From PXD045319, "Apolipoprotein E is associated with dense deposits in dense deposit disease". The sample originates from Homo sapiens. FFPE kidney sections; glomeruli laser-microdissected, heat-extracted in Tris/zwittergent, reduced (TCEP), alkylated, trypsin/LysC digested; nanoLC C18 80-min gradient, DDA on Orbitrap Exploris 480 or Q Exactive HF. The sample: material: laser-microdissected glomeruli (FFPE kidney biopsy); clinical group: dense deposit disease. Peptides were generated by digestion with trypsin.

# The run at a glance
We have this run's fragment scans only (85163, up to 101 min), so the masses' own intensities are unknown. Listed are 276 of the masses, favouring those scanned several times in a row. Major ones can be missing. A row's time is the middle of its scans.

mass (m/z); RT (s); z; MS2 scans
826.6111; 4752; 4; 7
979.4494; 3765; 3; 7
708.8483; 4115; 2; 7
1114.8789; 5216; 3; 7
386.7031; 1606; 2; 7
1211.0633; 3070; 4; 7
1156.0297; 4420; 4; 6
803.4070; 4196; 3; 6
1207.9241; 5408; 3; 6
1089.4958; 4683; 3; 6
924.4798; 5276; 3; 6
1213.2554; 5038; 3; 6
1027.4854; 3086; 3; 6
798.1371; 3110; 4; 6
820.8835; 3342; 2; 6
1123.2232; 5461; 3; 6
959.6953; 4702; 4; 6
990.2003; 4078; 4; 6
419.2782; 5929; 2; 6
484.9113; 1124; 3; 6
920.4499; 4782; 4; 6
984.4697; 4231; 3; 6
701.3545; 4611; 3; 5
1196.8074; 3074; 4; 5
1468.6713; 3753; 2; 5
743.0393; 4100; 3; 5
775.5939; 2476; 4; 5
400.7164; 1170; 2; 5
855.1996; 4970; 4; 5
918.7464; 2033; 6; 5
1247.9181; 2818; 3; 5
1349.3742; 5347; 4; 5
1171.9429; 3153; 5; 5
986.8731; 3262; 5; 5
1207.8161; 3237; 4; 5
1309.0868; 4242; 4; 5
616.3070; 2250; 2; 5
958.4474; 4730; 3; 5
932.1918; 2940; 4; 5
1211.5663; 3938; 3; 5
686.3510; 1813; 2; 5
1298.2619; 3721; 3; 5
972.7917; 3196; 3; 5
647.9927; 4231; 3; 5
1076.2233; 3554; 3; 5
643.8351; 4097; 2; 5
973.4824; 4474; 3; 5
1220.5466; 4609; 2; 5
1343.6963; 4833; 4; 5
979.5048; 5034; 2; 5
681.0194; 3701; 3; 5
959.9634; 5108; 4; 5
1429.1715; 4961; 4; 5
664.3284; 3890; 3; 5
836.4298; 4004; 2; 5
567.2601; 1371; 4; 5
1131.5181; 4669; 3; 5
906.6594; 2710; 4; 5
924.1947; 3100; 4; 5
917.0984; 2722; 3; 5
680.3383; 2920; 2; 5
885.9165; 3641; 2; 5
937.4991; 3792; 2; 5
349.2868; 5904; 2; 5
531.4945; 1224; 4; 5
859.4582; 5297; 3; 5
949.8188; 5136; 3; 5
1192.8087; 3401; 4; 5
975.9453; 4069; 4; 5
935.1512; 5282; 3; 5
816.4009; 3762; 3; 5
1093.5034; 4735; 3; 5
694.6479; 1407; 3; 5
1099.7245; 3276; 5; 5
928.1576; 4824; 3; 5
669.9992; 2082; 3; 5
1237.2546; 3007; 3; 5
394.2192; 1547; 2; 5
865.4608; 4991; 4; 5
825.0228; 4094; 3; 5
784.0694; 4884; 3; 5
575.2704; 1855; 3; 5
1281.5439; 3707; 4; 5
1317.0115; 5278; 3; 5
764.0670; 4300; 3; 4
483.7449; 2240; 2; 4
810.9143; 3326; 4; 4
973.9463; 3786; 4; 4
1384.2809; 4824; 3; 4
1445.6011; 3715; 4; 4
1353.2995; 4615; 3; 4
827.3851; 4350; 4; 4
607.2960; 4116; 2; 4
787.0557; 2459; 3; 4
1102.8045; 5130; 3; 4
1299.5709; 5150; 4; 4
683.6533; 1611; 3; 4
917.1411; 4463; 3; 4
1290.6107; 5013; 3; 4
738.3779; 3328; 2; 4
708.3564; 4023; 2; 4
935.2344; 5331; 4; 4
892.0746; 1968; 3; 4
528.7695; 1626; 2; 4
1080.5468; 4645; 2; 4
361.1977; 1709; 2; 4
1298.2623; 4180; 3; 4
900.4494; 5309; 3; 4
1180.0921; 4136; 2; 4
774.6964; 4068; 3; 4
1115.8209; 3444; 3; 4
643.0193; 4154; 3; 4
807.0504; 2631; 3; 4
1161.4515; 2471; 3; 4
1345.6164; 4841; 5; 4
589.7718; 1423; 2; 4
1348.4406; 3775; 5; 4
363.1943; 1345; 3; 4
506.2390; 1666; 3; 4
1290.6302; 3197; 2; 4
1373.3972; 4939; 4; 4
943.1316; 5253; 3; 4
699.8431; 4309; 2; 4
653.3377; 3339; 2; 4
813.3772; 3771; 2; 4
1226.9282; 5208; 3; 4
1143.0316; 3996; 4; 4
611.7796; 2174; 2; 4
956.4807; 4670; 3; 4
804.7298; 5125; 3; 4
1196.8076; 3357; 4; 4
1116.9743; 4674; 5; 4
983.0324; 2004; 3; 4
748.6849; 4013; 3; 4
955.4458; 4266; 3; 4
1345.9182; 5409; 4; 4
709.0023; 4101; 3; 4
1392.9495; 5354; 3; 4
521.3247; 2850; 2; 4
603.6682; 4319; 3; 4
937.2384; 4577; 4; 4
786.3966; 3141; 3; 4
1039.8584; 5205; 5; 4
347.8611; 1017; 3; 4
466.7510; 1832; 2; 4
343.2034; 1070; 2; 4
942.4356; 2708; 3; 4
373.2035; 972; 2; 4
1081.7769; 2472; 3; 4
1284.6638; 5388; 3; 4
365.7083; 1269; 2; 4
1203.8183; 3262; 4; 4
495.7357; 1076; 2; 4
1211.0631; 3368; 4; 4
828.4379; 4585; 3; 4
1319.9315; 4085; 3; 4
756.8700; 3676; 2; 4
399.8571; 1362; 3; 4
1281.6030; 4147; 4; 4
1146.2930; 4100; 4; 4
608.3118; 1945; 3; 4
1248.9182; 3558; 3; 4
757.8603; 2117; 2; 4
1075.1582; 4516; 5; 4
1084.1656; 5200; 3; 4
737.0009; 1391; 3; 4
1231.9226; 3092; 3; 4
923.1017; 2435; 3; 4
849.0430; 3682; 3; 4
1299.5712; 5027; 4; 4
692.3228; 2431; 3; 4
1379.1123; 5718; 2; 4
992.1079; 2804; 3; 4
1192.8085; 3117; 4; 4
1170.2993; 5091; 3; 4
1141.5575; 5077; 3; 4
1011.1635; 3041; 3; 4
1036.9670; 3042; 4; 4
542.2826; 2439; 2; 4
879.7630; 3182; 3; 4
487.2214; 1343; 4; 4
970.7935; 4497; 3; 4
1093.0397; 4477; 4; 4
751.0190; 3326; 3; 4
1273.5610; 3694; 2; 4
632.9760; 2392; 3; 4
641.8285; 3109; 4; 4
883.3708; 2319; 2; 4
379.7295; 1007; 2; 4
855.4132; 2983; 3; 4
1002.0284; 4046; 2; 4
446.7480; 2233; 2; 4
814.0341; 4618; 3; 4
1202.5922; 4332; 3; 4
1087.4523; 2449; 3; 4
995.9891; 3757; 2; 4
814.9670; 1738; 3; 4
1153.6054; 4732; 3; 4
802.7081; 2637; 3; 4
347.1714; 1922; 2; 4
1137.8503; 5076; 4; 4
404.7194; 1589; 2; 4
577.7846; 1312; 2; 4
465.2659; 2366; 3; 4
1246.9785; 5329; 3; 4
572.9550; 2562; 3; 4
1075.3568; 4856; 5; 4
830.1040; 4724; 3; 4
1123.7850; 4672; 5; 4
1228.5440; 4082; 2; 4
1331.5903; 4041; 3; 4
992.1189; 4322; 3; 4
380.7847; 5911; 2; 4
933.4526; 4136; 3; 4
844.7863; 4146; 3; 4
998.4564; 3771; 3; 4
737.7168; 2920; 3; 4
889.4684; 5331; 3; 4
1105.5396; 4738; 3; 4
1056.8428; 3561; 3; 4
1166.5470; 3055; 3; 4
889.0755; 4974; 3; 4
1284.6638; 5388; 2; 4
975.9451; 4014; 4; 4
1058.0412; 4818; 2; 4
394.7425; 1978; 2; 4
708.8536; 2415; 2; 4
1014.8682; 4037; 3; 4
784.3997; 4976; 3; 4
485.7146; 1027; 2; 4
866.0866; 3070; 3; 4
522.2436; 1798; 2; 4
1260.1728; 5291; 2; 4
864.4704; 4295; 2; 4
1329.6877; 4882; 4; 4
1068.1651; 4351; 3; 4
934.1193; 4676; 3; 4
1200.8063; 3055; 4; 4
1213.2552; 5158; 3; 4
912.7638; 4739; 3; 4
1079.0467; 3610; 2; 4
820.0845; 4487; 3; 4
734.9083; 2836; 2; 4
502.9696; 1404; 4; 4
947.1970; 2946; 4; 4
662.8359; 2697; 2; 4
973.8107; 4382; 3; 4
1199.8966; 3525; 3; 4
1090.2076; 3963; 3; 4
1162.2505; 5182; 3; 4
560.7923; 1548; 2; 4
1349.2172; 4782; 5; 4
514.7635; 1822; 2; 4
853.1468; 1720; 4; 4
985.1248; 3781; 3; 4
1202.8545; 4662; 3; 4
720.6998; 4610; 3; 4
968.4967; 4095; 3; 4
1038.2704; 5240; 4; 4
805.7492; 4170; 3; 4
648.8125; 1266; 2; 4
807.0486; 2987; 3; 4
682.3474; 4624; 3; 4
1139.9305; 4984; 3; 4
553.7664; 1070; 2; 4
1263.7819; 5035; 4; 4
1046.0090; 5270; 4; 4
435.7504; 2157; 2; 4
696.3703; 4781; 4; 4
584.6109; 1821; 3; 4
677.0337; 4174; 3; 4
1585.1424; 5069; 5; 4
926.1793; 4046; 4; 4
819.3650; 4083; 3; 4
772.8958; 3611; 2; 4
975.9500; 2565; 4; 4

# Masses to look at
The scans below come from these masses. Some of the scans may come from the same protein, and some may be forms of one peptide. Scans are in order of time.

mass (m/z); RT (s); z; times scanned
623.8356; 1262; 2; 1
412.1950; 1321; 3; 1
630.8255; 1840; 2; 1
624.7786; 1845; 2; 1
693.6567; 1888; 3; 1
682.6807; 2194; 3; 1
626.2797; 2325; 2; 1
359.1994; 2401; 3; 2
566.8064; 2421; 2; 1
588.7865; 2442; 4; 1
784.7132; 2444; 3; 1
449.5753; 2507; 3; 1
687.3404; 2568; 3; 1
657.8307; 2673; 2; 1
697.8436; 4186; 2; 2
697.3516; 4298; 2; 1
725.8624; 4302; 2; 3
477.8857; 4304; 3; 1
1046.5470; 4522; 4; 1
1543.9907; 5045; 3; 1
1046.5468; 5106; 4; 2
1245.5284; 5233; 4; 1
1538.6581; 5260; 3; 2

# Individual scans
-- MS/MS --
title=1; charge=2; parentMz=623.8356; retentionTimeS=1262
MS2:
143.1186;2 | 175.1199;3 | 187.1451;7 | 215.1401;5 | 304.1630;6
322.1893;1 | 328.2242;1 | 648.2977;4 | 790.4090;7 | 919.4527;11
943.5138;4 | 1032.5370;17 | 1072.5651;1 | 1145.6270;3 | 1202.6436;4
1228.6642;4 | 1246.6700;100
Fragment ions:
175.12 → y1
304.16 → y2
648.30 → y5
790.41 → y6
919.45 → y7
1032.54 → y8
1145.63 → y9
215.14 → b2
328.22 → b3
943.51 → b8
1072.57 → b9
187.15 → a2
1246.67 → p
Putative IDs:
#1 TLIEK[Methyl]TNEER, 0.90
From: Clusterin (CLU, P10909)

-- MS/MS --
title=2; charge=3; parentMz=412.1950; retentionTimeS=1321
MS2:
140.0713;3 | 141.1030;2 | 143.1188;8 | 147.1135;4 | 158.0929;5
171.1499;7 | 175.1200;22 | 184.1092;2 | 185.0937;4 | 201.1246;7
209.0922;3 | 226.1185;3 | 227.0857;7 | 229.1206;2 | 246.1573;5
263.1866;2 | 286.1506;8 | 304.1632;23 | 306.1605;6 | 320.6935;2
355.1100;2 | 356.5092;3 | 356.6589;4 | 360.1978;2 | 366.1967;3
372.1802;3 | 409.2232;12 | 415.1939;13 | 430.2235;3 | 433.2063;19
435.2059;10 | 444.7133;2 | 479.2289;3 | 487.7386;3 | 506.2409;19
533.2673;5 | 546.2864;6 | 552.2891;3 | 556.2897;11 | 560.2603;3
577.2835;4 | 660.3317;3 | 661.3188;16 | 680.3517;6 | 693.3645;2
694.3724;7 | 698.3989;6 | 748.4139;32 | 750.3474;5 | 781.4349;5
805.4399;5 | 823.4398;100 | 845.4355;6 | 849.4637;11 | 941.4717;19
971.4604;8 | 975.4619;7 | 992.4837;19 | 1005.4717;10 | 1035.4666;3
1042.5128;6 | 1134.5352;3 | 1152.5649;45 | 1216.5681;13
Fragment ions:
175.12 → y1
246.16 → y2
409.22 → y3
556.29 → y4
698.40 → y5
845.44 → y6
1005.47 → y7
158.09 → y1-NH3
781.43 → y6-CH4SO
941.47 → y7-CH4SO
1042.51 → y8-CH4SO
Putative IDs:
#1 QTC[Carbamidomethyl]M[Oxidation]K[Methyl]FYAR, 0.40
#2 other, 0.60
From: Clusterin (CLU, P10909), if the peptide is right

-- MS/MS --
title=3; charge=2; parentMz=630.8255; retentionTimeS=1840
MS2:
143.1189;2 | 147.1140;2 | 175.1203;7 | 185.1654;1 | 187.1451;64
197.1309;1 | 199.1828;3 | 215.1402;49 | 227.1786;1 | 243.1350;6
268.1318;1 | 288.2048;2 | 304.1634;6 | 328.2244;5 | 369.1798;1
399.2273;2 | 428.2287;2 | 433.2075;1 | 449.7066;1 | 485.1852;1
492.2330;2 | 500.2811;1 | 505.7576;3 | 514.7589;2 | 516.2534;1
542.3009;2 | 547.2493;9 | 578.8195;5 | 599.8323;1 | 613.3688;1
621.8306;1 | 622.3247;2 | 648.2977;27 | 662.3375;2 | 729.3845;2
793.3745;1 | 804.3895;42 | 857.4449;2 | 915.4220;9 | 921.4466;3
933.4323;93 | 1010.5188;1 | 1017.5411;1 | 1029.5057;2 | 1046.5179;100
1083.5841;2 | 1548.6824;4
Relative to scan 1, this peptide measures about 13.98 Da heavier. Shared peaks include that scan's b2, b3, y1, y2 and y5. Moved by the same mass: scan 1's y6 to 804.39, y7 to 933.43, y8 to 1046.52.
Fragment ions:
175.12 → y1
304.16 → y2
433.21 → y3
547.25 → y4
648.30 → y5
804.39 → y6
933.43 → y7
1046.52 → y8
215.14 → b2
328.22 → b3
915.42 → y7-H2O
514.76 → y8-H2O^2+
197.13 → b2-H2O
187.15 → a2
199.18 → internal LI-CO
227.18 → internal LI
243.14 → internal IE
399.23 → internal IEK[Formyl]
Putative IDs:
#1 TLIEK[Formyl]TNEER, 0.90
From: Clusterin (CLU, P10909)

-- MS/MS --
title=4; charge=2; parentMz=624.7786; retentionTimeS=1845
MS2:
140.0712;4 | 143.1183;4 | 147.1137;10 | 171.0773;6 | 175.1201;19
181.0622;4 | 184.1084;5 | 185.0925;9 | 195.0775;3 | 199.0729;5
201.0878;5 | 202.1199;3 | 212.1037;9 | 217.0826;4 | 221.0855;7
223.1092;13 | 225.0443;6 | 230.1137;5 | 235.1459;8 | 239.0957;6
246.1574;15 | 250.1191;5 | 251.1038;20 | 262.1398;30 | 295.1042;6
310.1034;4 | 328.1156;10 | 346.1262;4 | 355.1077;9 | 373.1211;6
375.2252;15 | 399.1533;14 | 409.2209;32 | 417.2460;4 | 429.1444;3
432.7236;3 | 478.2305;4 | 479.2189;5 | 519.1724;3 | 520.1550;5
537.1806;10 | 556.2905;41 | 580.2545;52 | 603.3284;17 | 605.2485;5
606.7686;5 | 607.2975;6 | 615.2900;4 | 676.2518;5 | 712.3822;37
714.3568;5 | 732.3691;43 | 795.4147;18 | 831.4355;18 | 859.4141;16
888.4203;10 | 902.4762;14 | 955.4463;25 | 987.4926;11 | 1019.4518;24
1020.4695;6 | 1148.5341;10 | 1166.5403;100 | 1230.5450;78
Fragment ions:
175.12 → y1
246.16 → y2
409.22 → y3
556.29 → y4
712.38 → y5
859.41 → y6
1019.45 → y7
230.11 → b2
537.18 → b4
795.41 → y6-CH4SO
955.45 → y7-CH4SO
212.10 → b2-H2O
373.12 → b3-NH3
519.17 → b4-H2O
520.16 → b4-NH3
676.25 → b5-NH3
202.12 → a2
Putative IDs:
#1 QTC[Carbamidomethyl]M[Oxidation]K[Formyl]FYAR, 0.90
From: Clusterin (CLU, P10909)

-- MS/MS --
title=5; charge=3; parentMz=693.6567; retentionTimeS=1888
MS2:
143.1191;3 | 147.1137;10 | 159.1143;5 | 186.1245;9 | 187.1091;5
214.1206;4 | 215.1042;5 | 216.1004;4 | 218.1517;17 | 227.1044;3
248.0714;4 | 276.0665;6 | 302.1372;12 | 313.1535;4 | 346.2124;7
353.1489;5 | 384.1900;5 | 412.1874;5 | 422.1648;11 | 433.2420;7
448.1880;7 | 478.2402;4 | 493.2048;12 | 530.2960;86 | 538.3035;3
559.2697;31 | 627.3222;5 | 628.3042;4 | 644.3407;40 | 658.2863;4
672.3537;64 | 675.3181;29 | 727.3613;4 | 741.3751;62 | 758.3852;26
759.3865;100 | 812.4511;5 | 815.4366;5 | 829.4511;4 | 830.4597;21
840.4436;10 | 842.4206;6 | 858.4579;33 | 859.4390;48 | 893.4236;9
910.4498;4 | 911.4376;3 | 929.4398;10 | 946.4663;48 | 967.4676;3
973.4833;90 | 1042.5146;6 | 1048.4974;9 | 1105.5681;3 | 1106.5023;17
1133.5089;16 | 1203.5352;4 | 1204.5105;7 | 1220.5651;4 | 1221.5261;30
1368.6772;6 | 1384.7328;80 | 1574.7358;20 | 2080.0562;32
Fragment ions:
147.11 → y1
218.15 → y2
346.21 → y3
433.24 → y4
530.30 → y5
644.34 → y6
758.39 → y7
859.44 → y8
946.47 → y9
1106.50 → y10
1221.53 → y11
559.27 → b4
672.35 → b5
759.39 → b6
858.46 → b7
973.48 → b8
1133.51 → b9
929.44 → y9-NH3
741.38 → b6-H2O
840.44 → b7-H2O
478.24 → b8-H2O^2+
830.46 → a7
159.11 → internal SV-CO
187.11 → internal SV
215.10 → internal VD
216.10 → internal TN
248.07 → internal C[Carbamidomethyl]S
276.07 → internal DC[Carbamidomethyl]
302.14 → internal SVD
313.15 → internal PSQ
384.19 → internal PSQA
Putative IDs:
#1 C[Carbamidomethyl]REILSVDC[Carbamidomethyl]STNNPSQAK, 0.99
From: Clusterin (CLU, P10909)

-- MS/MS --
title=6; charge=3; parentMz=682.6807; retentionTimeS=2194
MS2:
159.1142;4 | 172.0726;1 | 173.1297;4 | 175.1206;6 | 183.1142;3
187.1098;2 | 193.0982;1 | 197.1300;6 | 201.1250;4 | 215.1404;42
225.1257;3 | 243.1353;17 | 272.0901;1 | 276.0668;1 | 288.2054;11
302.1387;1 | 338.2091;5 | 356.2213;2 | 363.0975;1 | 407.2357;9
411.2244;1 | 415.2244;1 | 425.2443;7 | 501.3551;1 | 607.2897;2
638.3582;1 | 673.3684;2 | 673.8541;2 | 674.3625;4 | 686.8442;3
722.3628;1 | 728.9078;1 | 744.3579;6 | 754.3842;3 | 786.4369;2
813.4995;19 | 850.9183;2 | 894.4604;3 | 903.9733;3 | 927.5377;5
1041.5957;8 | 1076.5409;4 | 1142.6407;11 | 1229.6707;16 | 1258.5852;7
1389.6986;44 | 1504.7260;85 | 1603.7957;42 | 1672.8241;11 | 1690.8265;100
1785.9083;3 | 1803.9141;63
Fragment ions:
175.12 → y1
288.21 → y2
501.36 → y4
813.50 → y7
927.54 → y8
1041.60 → y9
1142.64 → y10
1229.67 → y11
1389.70 → y12
1504.73 → y13
1603.80 → y14
1690.83 → y15
1803.91 → y16
243.14 → b2
356.22 → b3
686.84 → y12-NH3^2+
744.36 → y13-NH3^2+
1672.82 → y15-H2O
1785.91 → y16-H2O
225.13 → b2-H2O
338.21 → b3-H2O
425.24 → b4-H2O
215.14 → a2
159.11 → internal SV-CO
173.13 → internal LS-CO
183.11 → internal LS-H2O
187.11 → internal SV
201.13 → internal LS
276.07 → internal DC[Carbamidomethyl]
302.14 → internal SVD
363.10 → internal DC[Carbamidomethyl]S
415.22 → internal LSVD
Putative IDs:
#1 EILSVDC[Carbamidomethyl]STNNPSQAK[Methyl]LR, 0.85
#2 other, 0.15
From: Clusterin (CLU, P10909)

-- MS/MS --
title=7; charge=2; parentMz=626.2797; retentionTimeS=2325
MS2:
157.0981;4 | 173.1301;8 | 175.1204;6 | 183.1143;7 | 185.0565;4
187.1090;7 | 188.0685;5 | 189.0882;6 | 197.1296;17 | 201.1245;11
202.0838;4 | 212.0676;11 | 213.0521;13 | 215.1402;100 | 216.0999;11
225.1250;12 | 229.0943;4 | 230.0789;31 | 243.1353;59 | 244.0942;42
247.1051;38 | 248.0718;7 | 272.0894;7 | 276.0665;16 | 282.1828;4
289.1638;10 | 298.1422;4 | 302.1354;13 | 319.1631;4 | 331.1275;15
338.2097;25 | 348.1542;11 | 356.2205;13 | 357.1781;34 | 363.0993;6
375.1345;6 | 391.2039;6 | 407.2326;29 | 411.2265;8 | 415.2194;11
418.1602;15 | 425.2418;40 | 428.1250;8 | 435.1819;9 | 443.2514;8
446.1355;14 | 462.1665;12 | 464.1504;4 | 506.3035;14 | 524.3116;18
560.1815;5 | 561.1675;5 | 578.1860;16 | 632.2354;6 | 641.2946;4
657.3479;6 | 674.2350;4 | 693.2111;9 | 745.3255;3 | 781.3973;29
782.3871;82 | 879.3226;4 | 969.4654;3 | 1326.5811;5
Fragment ions:
247.11 → y2
348.15 → y3
435.18 → y4
243.14 → b2
356.22 → b3
443.25 → b4
657.35 → b6
229.09 → y2-H2O
230.08 → y2-NH3
331.13 → y3-NH3
418.16 → y4-NH3
578.19 → y5-NH3
693.21 → y6-NH3
879.32 → y8-NH3
225.13 → b2-H2O
338.21 → b3-H2O
425.24 → b4-H2O
524.31 → b5-H2O
215.14 → a2
173.13 → internal LS-CO
183.11 → internal LS-H2O
187.11 → internal SV
189.09 → internal ST
201.12 → internal LS
216.10 → internal TN
248.07 → internal C[Carbamidomethyl]S
276.07 → internal DC[Carbamidomethyl]
302.14 → internal SVD
363.10 → internal DC[Carbamidomethyl]S
375.13 → internal VDC[Carbamidomethyl]
415.22 → internal LSVD
462.17 → internal SVDC[Carbamidomethyl]
464.15 → internal DC[Carbamidomethyl]ST
Putative IDs:
#1 EILSVDC[Carbamidomethyl]STNN, 0.99
From: Clusterin (CLU, P10909)

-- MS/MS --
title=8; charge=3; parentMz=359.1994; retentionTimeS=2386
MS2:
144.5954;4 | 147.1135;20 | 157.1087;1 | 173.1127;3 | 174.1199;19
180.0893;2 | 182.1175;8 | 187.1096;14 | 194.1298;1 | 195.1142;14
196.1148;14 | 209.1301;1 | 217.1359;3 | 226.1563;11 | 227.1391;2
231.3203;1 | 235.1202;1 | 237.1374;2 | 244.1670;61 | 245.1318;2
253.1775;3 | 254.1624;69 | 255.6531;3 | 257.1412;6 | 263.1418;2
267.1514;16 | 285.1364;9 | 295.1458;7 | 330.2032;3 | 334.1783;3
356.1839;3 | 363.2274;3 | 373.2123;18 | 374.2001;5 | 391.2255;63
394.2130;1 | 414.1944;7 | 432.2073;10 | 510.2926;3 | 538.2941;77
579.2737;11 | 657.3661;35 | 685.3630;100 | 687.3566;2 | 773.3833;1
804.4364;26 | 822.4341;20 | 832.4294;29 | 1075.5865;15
Fragment ions:
147.11 → y1
244.17 → y2
822.43 → y6
254.16 → b2
391.23 → b3
196.11 → b3^2+
538.29 → b4
685.36 → b5
832.43 → b6
226.16 → y2-H2O
227.14 → y2-NH3
237.14 → b2-NH3
373.21 → b3-H2O
374.20 → b3-NH3
187.11 → b3-H2O^2+
334.18 → b5-H2O^2+
363.23 → a3
510.29 → a4
657.37 → a5
804.44 → a6
1075.59 → p
217.14 → internal FP-CO
235.12 → internal PH
245.13 → internal FP
257.14 → internal HF-CO
267.15 → internal FF-CO
285.14 → internal HF
295.15 → internal FF
432.21 → internal HFF
579.27 → internal HFFF
773.38 → internal PHFFFP
Putative IDs:
#1 RPHFFFPK, 0.99
From: Clusterin (CLU, P10909)

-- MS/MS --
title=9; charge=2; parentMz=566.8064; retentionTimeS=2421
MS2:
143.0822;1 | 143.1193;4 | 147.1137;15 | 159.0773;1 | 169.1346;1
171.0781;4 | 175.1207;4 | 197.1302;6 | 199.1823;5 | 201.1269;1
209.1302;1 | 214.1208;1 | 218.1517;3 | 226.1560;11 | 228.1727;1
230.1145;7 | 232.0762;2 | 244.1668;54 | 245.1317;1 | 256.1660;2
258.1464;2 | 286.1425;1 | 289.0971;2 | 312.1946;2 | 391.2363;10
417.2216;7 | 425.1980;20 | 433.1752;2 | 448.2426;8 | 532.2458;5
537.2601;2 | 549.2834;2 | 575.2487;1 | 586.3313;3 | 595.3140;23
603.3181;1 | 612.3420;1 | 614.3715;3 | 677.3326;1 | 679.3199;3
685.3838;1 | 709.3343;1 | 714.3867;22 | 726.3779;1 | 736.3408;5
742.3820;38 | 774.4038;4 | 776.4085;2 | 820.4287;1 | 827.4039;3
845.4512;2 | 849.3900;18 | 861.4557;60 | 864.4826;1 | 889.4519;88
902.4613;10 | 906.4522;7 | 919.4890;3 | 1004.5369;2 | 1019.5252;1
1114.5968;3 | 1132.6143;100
Against scan 8, this peptide measures about 57.02 Da heavier. Recurring here: scan 8's y1 and y2. Moved by the same mass: scan 8's b3 to 448.24, b4 to 595.31, b5 to 742.38, b6 to 889.45.
Fragment ions:
147.11 → y1
244.17 → y2
391.24 → y3
919.49 → y7
448.24 → b3
595.31 → b4
742.38 → b5
889.45 → b6
226.16 → y2-H2O
902.46 → y7-NH3
714.39 → a5
861.46 → a6
1132.61 → p
245.13 → internal FP
Putative IDs:
#1 [Carbamidomethyl]-RPHFFFPK, 0.85
#2 other, 0.15
From: Clusterin (CLU, P10909)

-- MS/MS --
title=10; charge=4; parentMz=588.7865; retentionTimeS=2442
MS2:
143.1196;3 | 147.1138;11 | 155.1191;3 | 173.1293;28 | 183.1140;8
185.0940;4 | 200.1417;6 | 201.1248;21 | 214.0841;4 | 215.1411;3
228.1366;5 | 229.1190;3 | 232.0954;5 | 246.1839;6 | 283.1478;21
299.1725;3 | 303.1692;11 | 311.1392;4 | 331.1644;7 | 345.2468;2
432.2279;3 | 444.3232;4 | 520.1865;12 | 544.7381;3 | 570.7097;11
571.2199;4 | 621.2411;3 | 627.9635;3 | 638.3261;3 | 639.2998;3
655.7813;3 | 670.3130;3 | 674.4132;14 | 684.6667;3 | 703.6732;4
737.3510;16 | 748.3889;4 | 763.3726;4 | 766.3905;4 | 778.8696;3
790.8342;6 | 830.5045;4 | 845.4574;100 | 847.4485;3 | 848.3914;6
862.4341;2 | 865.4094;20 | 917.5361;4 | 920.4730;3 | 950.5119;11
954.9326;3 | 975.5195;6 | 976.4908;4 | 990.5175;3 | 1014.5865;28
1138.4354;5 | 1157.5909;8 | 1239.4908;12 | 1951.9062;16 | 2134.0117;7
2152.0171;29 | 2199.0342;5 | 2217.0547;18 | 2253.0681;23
Fragment ions:
147.11 → y1
246.18 → y2
173.13 → y3^2+
444.32 → y4
674.41 → y6
830.50 → y8
917.54 → y9
1014.59 → y10
1951.91 → y19
2152.02 → y21
2253.07 → y22
201.12 → b2
1239.49 → b12
2134.01 → y21-H2O
183.11 → b2-H2O
Putative IDs:
#1 VTTVASHTSDSDVPSGVTEVVVK, carrying a calcium ion in place of two protons (+37.947 Da) at an undetermined site, 0.90
From: Clusterin (CLU, P10909)

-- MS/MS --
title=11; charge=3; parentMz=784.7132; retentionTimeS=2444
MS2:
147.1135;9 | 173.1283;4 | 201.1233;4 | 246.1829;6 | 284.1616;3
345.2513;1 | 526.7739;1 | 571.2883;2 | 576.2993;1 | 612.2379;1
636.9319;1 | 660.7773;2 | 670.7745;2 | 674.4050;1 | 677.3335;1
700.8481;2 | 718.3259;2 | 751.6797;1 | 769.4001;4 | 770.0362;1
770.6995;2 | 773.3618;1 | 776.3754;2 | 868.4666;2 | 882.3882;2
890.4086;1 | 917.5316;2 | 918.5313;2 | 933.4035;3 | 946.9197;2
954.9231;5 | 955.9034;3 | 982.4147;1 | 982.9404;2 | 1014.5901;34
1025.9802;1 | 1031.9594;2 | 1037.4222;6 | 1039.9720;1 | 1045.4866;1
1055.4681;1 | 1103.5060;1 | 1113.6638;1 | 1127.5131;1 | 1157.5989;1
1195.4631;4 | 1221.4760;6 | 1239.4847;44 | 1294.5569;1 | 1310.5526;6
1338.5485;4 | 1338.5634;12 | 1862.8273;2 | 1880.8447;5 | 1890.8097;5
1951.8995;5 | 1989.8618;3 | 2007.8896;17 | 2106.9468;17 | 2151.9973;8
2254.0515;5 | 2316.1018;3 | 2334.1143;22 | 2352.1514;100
Same neutral mass as scan 10, in a different charge state and at about the same time. A modification may sit on another residue here, which would move the fragments between the two sites. Shared peaks include scan 10's y1, y2, y3^2+, y6, y9, y10, y19 and y21.
Fragment ions:
147.11 → y1
246.18 → y2
345.25 → y3
173.13 → y3^2+
674.41 → y6
917.53 → y9
1014.59 → y10
1113.66 → y11
677.33 → y13^2+
1880.84 → y18
1951.90 → y19
1025.98 → y20^2+
2152.00 → y21
201.12 → b2
1239.48 → b12
1338.55 → b13
954.92 → b19^2+
2007.89 → b20
2106.95 → b21
1103.51 → b22^2+
1862.83 → y18-H2O
284.16 → b3-H2O
1221.48 → b12-H2O
660.78 → b13-H2O^2+
1890.81 → b19-H2O
1989.86 → b20-H2O
1310.55 → a13
918.53 → y9 isotope
Putative IDs:
#1 VTTVASHTSDSDVPSGVTEVVVK and a calcium ion in place of two protons (+37.947 Da), position not fixed by the fragments, 0.90
From: Clusterin (CLU, P10909)

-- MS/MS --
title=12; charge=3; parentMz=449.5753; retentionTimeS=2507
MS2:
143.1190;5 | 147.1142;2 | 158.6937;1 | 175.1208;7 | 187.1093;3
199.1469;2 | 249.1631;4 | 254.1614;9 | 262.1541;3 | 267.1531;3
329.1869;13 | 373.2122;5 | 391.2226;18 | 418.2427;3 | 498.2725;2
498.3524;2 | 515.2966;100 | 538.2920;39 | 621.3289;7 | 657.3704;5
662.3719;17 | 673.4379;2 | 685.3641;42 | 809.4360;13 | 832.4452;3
Compared with scan 8, the neutral mass is about 271.13 Da heavier. Shared peaks include scan 8's b2, b3, b4, b5 and b6. Moved by the same mass: scan 8's y1 to 418.24 (y3 here), y2 to 515.30 (y4 here).
Fragment ions:
175.12 → y1
262.15 → y2
418.24 → y3
515.30 → y4
662.37 → y5
809.44 → y6
254.16 → b2
391.22 → b3
538.29 → b4
685.36 → b5
832.45 → b6
498.27 → y4-NH3
373.21 → b3-H2O
187.11 → b3-H2O^2+
657.37 → a5
Putative IDs:
#1 RPHFFFPK[Formyl]SR, 0.90
From: Clusterin (CLU, P10909)

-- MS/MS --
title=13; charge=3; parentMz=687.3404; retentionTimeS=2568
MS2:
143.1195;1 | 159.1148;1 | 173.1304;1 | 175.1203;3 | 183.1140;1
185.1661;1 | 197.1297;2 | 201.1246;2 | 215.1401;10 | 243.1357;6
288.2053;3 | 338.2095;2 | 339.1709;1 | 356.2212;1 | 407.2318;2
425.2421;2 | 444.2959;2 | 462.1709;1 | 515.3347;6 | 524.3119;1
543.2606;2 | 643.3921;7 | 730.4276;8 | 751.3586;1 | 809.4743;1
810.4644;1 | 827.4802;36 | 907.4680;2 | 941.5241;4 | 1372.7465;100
Against scan 6, this peptide measures about 13.98 Da heavier. Shared peaks include that scan's b2, b3, y1 and y2. Shifted by that mass: scan 6's y4 to 515.33, y7 to 827.48, y8 to 941.52.
Fragment ions:
175.12 → y1
288.21 → y2
444.30 → y3
515.33 → y4
643.39 → y5
730.43 → y6
827.48 → y7
941.52 → y8
243.14 → b2
356.22 → b3
809.47 → y7-H2O
338.21 → b3-H2O
425.24 → b4-H2O
524.31 → b5-H2O
215.14 → a2
173.13 → internal LS-CO
183.11 → internal LS-H2O
201.12 → internal LS
462.17 → internal SVDC[Carbamidomethyl]
Putative IDs:
#1 EILSVDC[Carbamidomethyl]STNNPSQAK[Formyl]LR, 0.90
From: Clusterin (CLU, P10909)

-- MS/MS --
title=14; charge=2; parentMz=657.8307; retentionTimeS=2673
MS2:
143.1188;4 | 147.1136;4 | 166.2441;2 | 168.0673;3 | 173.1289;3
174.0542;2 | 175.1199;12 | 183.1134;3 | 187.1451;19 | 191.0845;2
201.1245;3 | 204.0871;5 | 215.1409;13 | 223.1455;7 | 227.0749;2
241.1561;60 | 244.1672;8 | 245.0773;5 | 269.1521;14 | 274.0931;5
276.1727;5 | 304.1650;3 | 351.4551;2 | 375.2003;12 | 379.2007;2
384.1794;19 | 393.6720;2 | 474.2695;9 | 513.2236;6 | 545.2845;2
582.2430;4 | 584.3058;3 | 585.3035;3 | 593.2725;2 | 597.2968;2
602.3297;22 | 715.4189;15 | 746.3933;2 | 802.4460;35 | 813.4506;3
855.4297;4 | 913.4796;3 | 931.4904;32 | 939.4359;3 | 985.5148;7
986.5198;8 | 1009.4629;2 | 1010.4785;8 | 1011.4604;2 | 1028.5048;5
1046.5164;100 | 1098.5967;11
Fragment ions:
175.12 → y1
304.17 → y2
375.20 → y3
474.27 → y4
602.33 → y5
715.42 → y6
802.45 → y7
931.49 → y8
1046.52 → y9
269.15 → b2
384.18 → b3
513.22 → b4
585.30 → y5-NH3
913.48 → y8-H2O
1028.50 → y9-H2O
582.24 → b5-H2O
241.16 → a2
173.13 → internal SL-CO
183.11 → internal SL-H2O
201.12 → internal SL
245.08 → internal DE
Putative IDs:
#1 [Delta:H(2)C(2)]-ELDESLQVAER, 0.90
From: Clusterin (CLU, P10909)

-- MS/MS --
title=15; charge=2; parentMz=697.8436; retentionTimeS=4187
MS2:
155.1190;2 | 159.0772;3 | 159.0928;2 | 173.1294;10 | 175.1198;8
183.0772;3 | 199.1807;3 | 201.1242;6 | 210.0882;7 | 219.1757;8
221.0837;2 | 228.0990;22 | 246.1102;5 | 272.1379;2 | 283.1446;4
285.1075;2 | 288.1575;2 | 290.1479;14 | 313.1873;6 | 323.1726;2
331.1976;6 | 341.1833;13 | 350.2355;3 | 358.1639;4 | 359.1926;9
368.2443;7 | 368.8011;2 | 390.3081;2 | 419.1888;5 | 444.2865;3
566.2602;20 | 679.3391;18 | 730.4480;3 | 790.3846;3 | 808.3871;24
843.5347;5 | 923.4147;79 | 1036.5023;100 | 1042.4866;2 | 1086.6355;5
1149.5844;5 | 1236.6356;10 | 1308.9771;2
Fragment ions:
175.12 → y1
290.15 → y2
419.19 → y3
566.26 → y4
679.34 → y5
808.39 → y6
923.41 → y7
1036.50 → y8
1149.58 → y9
159.08 → b2
246.11 → b3
359.19 → b4
272.14 → y2-H2O
790.38 → y6-H2O
228.10 → b3-H2O
341.18 → b4-H2O
331.20 → a4
173.13 → internal SI-CO
201.12 → internal SI
288.16 → internal SSI
358.16 → internal IDE
Putative IDs:
#1 ASSIIDELFQ[Deamidated]DR, 0.99
From: Clusterin (CLU, P10909)

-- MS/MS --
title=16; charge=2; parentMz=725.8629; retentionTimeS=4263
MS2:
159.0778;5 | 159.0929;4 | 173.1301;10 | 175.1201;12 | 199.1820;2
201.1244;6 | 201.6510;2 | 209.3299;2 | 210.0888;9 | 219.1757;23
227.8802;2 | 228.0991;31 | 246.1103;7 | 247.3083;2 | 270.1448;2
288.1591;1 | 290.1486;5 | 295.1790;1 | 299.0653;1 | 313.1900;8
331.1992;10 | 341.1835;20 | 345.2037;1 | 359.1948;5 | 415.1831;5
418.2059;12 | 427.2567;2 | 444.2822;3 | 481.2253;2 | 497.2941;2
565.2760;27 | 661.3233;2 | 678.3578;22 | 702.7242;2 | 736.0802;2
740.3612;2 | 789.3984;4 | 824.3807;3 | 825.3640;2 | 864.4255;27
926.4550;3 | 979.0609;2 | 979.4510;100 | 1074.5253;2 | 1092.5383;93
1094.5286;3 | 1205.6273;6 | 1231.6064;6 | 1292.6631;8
Against scan 15, this peptide measures about 56.04 Da heavier. Recurring here: scan 15's b2, b3, b4, y1 and y2. Shifted by that mass: that scan's y6 to 864.43, y7 to 979.45, y8 to 1092.54, y9 to 1205.63.
Fragment ions:
175.12 → y1
290.15 → y2
418.21 → y3
565.28 → y4
678.36 → y5
864.43 → y6
979.45 → y7
1092.54 → y8
1205.63 → y9
1292.66 → y10
159.08 → b2
246.11 → b3
359.19 → b4
661.32 → y5-NH3
481.23 → y7-H2O^2+
1074.53 → y8-H2O
228.10 → b3-H2O
341.18 → b4-H2O
331.20 → a4
173.13 → internal SI-CO
201.12 → internal SI
270.14 → internal SSI-H2O
288.16 → internal SSI
415.18 → internal IDE[Carbamidomethyl]
Putative IDs:
#1 ASSIIDE[Carbamidomethyl]LFQDR, 0.75
#2 other, 0.25
From: Clusterin (CLU, P10909), if the peptide is right

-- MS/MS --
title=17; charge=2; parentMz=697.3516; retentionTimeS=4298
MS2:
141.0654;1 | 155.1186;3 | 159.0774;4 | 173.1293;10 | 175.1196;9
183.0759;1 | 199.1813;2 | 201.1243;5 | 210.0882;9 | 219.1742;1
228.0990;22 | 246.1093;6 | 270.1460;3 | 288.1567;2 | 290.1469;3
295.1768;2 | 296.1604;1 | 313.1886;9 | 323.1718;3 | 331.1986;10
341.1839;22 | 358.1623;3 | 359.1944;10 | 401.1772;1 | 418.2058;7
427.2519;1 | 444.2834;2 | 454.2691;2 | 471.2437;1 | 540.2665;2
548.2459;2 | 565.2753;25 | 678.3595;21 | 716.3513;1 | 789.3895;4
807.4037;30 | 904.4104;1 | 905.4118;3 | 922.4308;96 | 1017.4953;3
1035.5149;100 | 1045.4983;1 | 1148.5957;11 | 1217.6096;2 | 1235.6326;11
Compared with scan 15, this peptide measures about 0.98 Da lighter. Shared peaks include scan 15's b2, b3, b4, y1 and y2. Shifted by that mass: that scan's y3 to 418.21, y4 to 565.28, y5 to 678.36, y6 to 807.40, y7 to 922.43.
Fragment ions:
175.12 → y1
290.15 → y2
418.21 → y3
565.28 → y4
678.36 → y5
807.40 → y6
922.43 → y7
1035.51 → y8
1148.60 → y9
1235.63 → y10
159.08 → b2
246.11 → b3
359.19 → b4
716.35 → b7
401.18 → y3-NH3
548.25 → y4-NH3
789.39 → y6-H2O
905.41 → y7-NH3
1017.50 → y8-H2O
141.07 → b2-H2O
228.10 → b3-H2O
341.18 → b4-H2O
454.27 → b5-H2O
331.20 → a4
173.13 → internal SI-CO
201.12 → internal SI
270.15 → internal SSI-H2O
288.16 → internal SSI
358.16 → internal IDE
471.24 → internal IIDE
Putative IDs:
#1 ASSIIDELFQDR, 0.99
From: Clusterin (CLU, P10909)

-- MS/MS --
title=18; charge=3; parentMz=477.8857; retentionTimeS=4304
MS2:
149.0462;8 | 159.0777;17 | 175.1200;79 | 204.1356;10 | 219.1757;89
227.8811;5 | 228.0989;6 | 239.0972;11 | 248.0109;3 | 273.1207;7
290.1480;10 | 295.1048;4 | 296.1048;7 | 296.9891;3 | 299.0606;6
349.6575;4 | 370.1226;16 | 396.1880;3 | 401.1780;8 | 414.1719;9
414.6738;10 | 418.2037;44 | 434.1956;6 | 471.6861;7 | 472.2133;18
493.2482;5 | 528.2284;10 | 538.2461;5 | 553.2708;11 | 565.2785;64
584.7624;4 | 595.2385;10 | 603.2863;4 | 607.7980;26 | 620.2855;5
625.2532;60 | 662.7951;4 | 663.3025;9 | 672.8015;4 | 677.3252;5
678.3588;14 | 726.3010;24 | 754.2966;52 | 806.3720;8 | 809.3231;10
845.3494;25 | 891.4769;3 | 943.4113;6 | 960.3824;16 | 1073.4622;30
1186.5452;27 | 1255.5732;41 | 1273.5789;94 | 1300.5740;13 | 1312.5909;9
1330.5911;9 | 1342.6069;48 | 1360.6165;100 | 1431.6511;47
Relative to scan 17, the neutral mass is about 37.95 Da heavier. Shared peaks include scan 17's b2, y1, y2, y3, y4 and y5. Shifted by that mass: scan 17's b7 to 754.30, y6 to 845.35, y7 to 960.38, y8 to 1073.46, y9 to 1186.55.
Fragment ions:
175.12 → y1
290.15 → y2
418.20 → y3
565.28 → y4
678.36 → y5
845.35 → y6
960.38 → y7
1073.46 → y8
1186.55 → y9
396.19 → y9^3+
1273.58 → y10
1360.62 → y11
159.08 → b2
754.30 → b7
273.12 → y2-NH3
401.18 → y3-NH3
414.17 → y6-H2O^2+
471.69 → y7-H2O^2+
528.23 → y8-H2O^2+
1255.57 → y10-H2O
1342.61 → y11-H2O
228.10 → b3-H2O
726.30 → a7
472.21 → p-NH3^3+
1431.65 → p
Putative IDs:
#1 ASSIIDELFQDR, carrying a calcium ion in place of two protons (+37.947 Da) at an undetermined site, 0.90
From: Clusterin (CLU, P10909)

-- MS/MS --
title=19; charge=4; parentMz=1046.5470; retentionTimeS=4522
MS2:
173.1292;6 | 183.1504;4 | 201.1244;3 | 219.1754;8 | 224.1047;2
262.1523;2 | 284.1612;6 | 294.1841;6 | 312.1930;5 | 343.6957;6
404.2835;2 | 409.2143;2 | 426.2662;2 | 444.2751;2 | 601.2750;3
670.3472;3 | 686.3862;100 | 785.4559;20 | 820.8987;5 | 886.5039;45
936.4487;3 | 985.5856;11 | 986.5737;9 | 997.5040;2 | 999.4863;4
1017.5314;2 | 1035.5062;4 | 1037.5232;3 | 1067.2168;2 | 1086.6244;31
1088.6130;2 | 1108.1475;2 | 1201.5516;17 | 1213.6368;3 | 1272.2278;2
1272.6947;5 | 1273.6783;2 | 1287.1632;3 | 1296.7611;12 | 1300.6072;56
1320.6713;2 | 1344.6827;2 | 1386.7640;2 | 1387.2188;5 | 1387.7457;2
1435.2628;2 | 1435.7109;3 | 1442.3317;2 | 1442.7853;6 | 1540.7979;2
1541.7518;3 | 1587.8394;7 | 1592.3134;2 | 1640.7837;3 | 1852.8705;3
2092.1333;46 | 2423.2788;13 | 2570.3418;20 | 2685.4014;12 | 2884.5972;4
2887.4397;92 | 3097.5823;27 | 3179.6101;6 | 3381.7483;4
Fragment ions:
262.15 → y2
686.39 → y6
343.70 → y6^2+
785.46 → y7
886.50 → y8
985.59 → y9
1086.62 → y10
1296.76 → y12
201.12 → b2
999.49 → b10
1201.55 → b12
601.28 → b12^2+
1300.61 → b13
1640.78 → b17
820.90 → b17^2+
2423.28 → b24
2570.34 → b25
2685.40 → b26
2887.44 → b28
3097.58 → b30
284.16 → b3-H2O
1852.87 → b19-H2O
1435.71 → b28-NH3^2+
3381.75 → b33-NH3
173.13 → a2
294.18 → internal PIT-H2O
312.19 → internal PIT
Putative IDs:
#1 VTTVASHTSDSDVPSGVTEVVVK[Methyl]LFDSDPITVTVPVEVSR, 0.30
#2 other, 0.70
From: Clusterin (CLU, P10909), if the peptide is right

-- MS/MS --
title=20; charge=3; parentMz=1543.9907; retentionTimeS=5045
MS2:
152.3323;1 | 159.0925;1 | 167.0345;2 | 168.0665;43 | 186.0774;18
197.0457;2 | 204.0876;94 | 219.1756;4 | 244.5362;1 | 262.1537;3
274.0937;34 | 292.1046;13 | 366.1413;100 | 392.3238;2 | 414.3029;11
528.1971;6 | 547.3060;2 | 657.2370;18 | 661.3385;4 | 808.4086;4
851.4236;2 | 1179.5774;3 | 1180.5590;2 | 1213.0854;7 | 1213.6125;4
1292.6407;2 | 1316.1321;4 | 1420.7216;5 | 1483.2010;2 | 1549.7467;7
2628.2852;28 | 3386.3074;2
Fragment ions:
262.15 → y2
547.31 → y4
661.34 → y5
808.41 → y6
1179.58 → y9
1292.64 → y10
1420.72 → y11
1549.75 → y12
168.07 → oxonium HexNAc-2H2O
186.08 → oxonium HexNAc-H2O
204.09 → oxonium HexNAc
274.09 → oxonium NeuAc-H2O
292.10 → oxonium NeuAc
366.14 → oxonium HexHexNAc
528.20 → oxonium Hex2HexNAc
657.24 → oxonium HexHexNAcNeuAc
1213.09 → Y0^2+
2628.29 → Y1
159.09 → immonium W
Putative IDs:
#1 M[Oxidation]LN[Glycan:HexNAc4Hex5NeuAc2]TSSLLEQLNEQFNWVSR, 0.90
From: Clusterin (CLU, P10909)

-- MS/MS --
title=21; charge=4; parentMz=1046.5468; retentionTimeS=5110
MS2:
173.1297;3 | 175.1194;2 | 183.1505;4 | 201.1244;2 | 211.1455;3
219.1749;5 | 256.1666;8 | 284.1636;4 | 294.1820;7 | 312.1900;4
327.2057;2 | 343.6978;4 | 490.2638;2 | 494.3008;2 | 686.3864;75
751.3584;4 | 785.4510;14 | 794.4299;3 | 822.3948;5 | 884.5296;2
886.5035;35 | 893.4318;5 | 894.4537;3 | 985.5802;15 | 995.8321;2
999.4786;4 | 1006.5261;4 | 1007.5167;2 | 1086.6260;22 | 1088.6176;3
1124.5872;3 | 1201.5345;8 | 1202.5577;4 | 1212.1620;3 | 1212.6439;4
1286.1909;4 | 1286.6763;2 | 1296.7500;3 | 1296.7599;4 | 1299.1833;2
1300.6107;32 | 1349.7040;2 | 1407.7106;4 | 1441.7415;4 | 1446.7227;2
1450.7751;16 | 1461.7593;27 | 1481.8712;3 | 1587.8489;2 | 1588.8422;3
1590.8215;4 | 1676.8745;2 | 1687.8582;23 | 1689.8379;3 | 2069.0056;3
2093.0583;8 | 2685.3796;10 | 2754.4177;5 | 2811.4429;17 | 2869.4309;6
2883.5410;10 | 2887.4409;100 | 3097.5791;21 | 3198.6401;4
Fragment ions:
175.12 → y1
490.26 → y4
686.39 → y6
343.70 → y6^2+
785.45 → y7
886.50 → y8
985.58 → y9
1086.63 → y10
1296.75 → y12
201.12 → b2
999.48 → b10
1201.53 → b12
1300.61 → b13
2069.01 → b21
2685.38 → b26
2887.44 → b28
3097.58 → b30
3198.64 → b31
284.16 → b3-H2O
2754.42 → b27-H2O
2869.43 → b28-H2O
1590.82 → b31-H2O^2+
173.13 → a2
183.15 → internal PI-CO
211.15 → internal PI
Putative IDs:
#1 VTTVASHTSDSDVPSGVTEVVVK[Methyl]LFDSDPITVTVPVEVSR, 0.30
#2 other, 0.70
From: Clusterin (CLU, P10909), if the peptide is right

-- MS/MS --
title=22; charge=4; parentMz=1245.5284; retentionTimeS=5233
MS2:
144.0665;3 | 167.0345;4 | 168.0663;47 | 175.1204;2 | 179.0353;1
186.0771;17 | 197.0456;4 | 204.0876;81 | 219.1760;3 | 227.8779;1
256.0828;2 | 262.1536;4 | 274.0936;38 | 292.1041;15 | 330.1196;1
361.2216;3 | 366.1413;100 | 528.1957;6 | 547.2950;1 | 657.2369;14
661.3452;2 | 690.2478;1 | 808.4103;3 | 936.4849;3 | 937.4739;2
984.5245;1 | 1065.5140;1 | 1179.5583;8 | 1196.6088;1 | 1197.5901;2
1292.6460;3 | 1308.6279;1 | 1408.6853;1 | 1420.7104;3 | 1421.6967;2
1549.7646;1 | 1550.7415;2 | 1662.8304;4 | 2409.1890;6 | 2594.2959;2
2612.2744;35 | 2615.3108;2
Fragment ions:
175.12 → y1
262.15 → y2
361.22 → y3
547.30 → y4
661.35 → y5
808.41 → y6
936.48 → y7
1065.51 → y8
1179.56 → y9
1292.65 → y10
1420.71 → y11
1549.76 → y12
1662.83 → y13
144.07 → oxonium HexNAc fragment
168.07 → oxonium HexNAc-2H2O
186.08 → oxonium HexNAc-H2O
204.09 → oxonium HexNAc
274.09 → oxonium NeuAc-H2O
292.10 → oxonium NeuAc
366.14 → oxonium HexHexNAc
528.20 → oxonium Hex2HexNAc
657.24 → oxonium HexHexNAcNeuAc
2409.19 → Y0
2612.27 → Y1
Putative IDs:
#1 MLN[Glycan:HexNAc5Hex6NeuAc2]TSSLLEQLNEQFNWVSR, 0.90
From: Clusterin (CLU, P10909)

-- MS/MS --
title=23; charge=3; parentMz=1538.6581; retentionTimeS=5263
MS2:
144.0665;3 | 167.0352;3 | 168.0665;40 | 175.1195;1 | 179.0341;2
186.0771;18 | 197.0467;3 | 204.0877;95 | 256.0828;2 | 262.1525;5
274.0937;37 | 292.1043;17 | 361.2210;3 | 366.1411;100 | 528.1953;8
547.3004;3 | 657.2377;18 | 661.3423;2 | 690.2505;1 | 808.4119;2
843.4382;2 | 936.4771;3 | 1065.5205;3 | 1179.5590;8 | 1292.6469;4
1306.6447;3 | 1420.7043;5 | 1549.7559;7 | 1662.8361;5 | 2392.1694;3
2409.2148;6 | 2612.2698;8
Fragment ions:
175.12 → y1
262.15 → y2
361.22 → y3
547.30 → y4
661.34 → y5
808.41 → y6
936.48 → y7
1065.52 → y8
1179.56 → y9
1292.65 → y10
1420.70 → y11
1549.76 → y12
1662.84 → y13
843.44 → b8-NH3
144.07 → oxonium HexNAc fragment
168.07 → oxonium HexNAc-2H2O
186.08 → oxonium HexNAc-H2O
204.09 → oxonium HexNAc
274.09 → oxonium NeuAc-H2O
292.10 → oxonium NeuAc
366.14 → oxonium HexHexNAc
528.20 → oxonium Hex2HexNAc
657.24 → oxonium HexHexNAcNeuAc
1306.64 → Y1^2+
2409.21 → Y0
2612.27 → Y1
Putative IDs:
#1 MLN[Glycan:HexNAc4Hex5NeuAc2]TSSLLEQLNEQFNWVSR, 0.90
From: Clusterin (CLU, P10909)

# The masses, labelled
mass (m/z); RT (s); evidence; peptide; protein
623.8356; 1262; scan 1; TLIEK[Methyl]TNEER; CLU
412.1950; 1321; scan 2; QTC[Carbamidomethyl]M[Oxidation]K[Methyl]FYAR (only a guess); CLU, if the peptide is right
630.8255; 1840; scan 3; TLIEK[Formyl]TNEER; CLU
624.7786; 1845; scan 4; QTC[Carbamidomethyl]M[Oxidation]K[Formyl]FYAR; CLU
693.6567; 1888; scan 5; C[Carbamidomethyl]REILSVDC[Carbamidomethyl]STNNPSQAK; CLU
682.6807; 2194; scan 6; EILSVDC[Carbamidomethyl]STNNPSQAK[Methyl]LR; CLU
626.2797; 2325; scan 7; EILSVDC[Carbamidomethyl]STNN; CLU
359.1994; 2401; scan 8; RPHFFFPK; CLU
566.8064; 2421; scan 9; [Carbamidomethyl]-RPHFFFPK; CLU
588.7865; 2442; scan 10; VTTVASHTSDSDVPSGVTEVVVK and a calcium ion in place of two protons (+37.947 Da), position not fixed by the fragments; CLU
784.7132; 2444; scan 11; VTTVASHTSDSDVPSGVTEVVVK with a calcium ion in place of two protons (+37.947 Da) (unlocalised); CLU
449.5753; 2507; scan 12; RPHFFFPK[Formyl]SR; CLU
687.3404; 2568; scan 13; EILSVDC[Carbamidomethyl]STNNPSQAK[Formyl]LR; CLU
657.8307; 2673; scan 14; [Delta:H(2)C(2)]-ELDESLQVAER; CLU
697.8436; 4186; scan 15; ASSIIDELFQ[Deamidated]DR; CLU
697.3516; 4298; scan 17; ASSIIDELFQDR; CLU
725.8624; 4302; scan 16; ASSIIDE[Carbamidomethyl]LFQDR (uncertain); CLU, if the peptide is right
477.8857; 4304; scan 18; ASSIIDELFQDR and a calcium ion in place of two protons (+37.947 Da), position not fixed by the fragments; CLU
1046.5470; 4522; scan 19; VTTVASHTSDSDVPSGVTEVVVK[Methyl]LFDSDPITVTVPVEVSR (only a guess); CLU, if the peptide is right
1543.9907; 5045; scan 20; M[Oxidation]LN[Glycan:HexNAc4Hex5NeuAc2]TSSLLEQLNEQFNWVSR; CLU
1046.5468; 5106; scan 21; VTTVASHTSDSDVPSGVTEVVVK[Methyl]LFDSDPITVTVPVEVSR (only a guess); CLU, if the peptide is right
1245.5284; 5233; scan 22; MLN[Glycan:HexNAc5Hex6NeuAc2]TSSLLEQLNEQFNWVSR; CLU
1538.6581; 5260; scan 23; MLN[Glycan:HexNAc4Hex5NeuAc2]TSSLLEQLNEQFNWVSR; CLU

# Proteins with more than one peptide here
- Scans 1, 3, 4, 5, 6, 7, 8, 9, 10, 11, 12, 13, 14, 15, 17, 18, 20, 22 and 23: 11 peptides of Clusterin (CLU, P10909). These scans cover residues 58-67, 119-127, 183-194, 215-224, 305-324, 326-336, 352-371 and 386-408 of its 449 residues. Scans 2, 16, 19 and 21 may belong here too.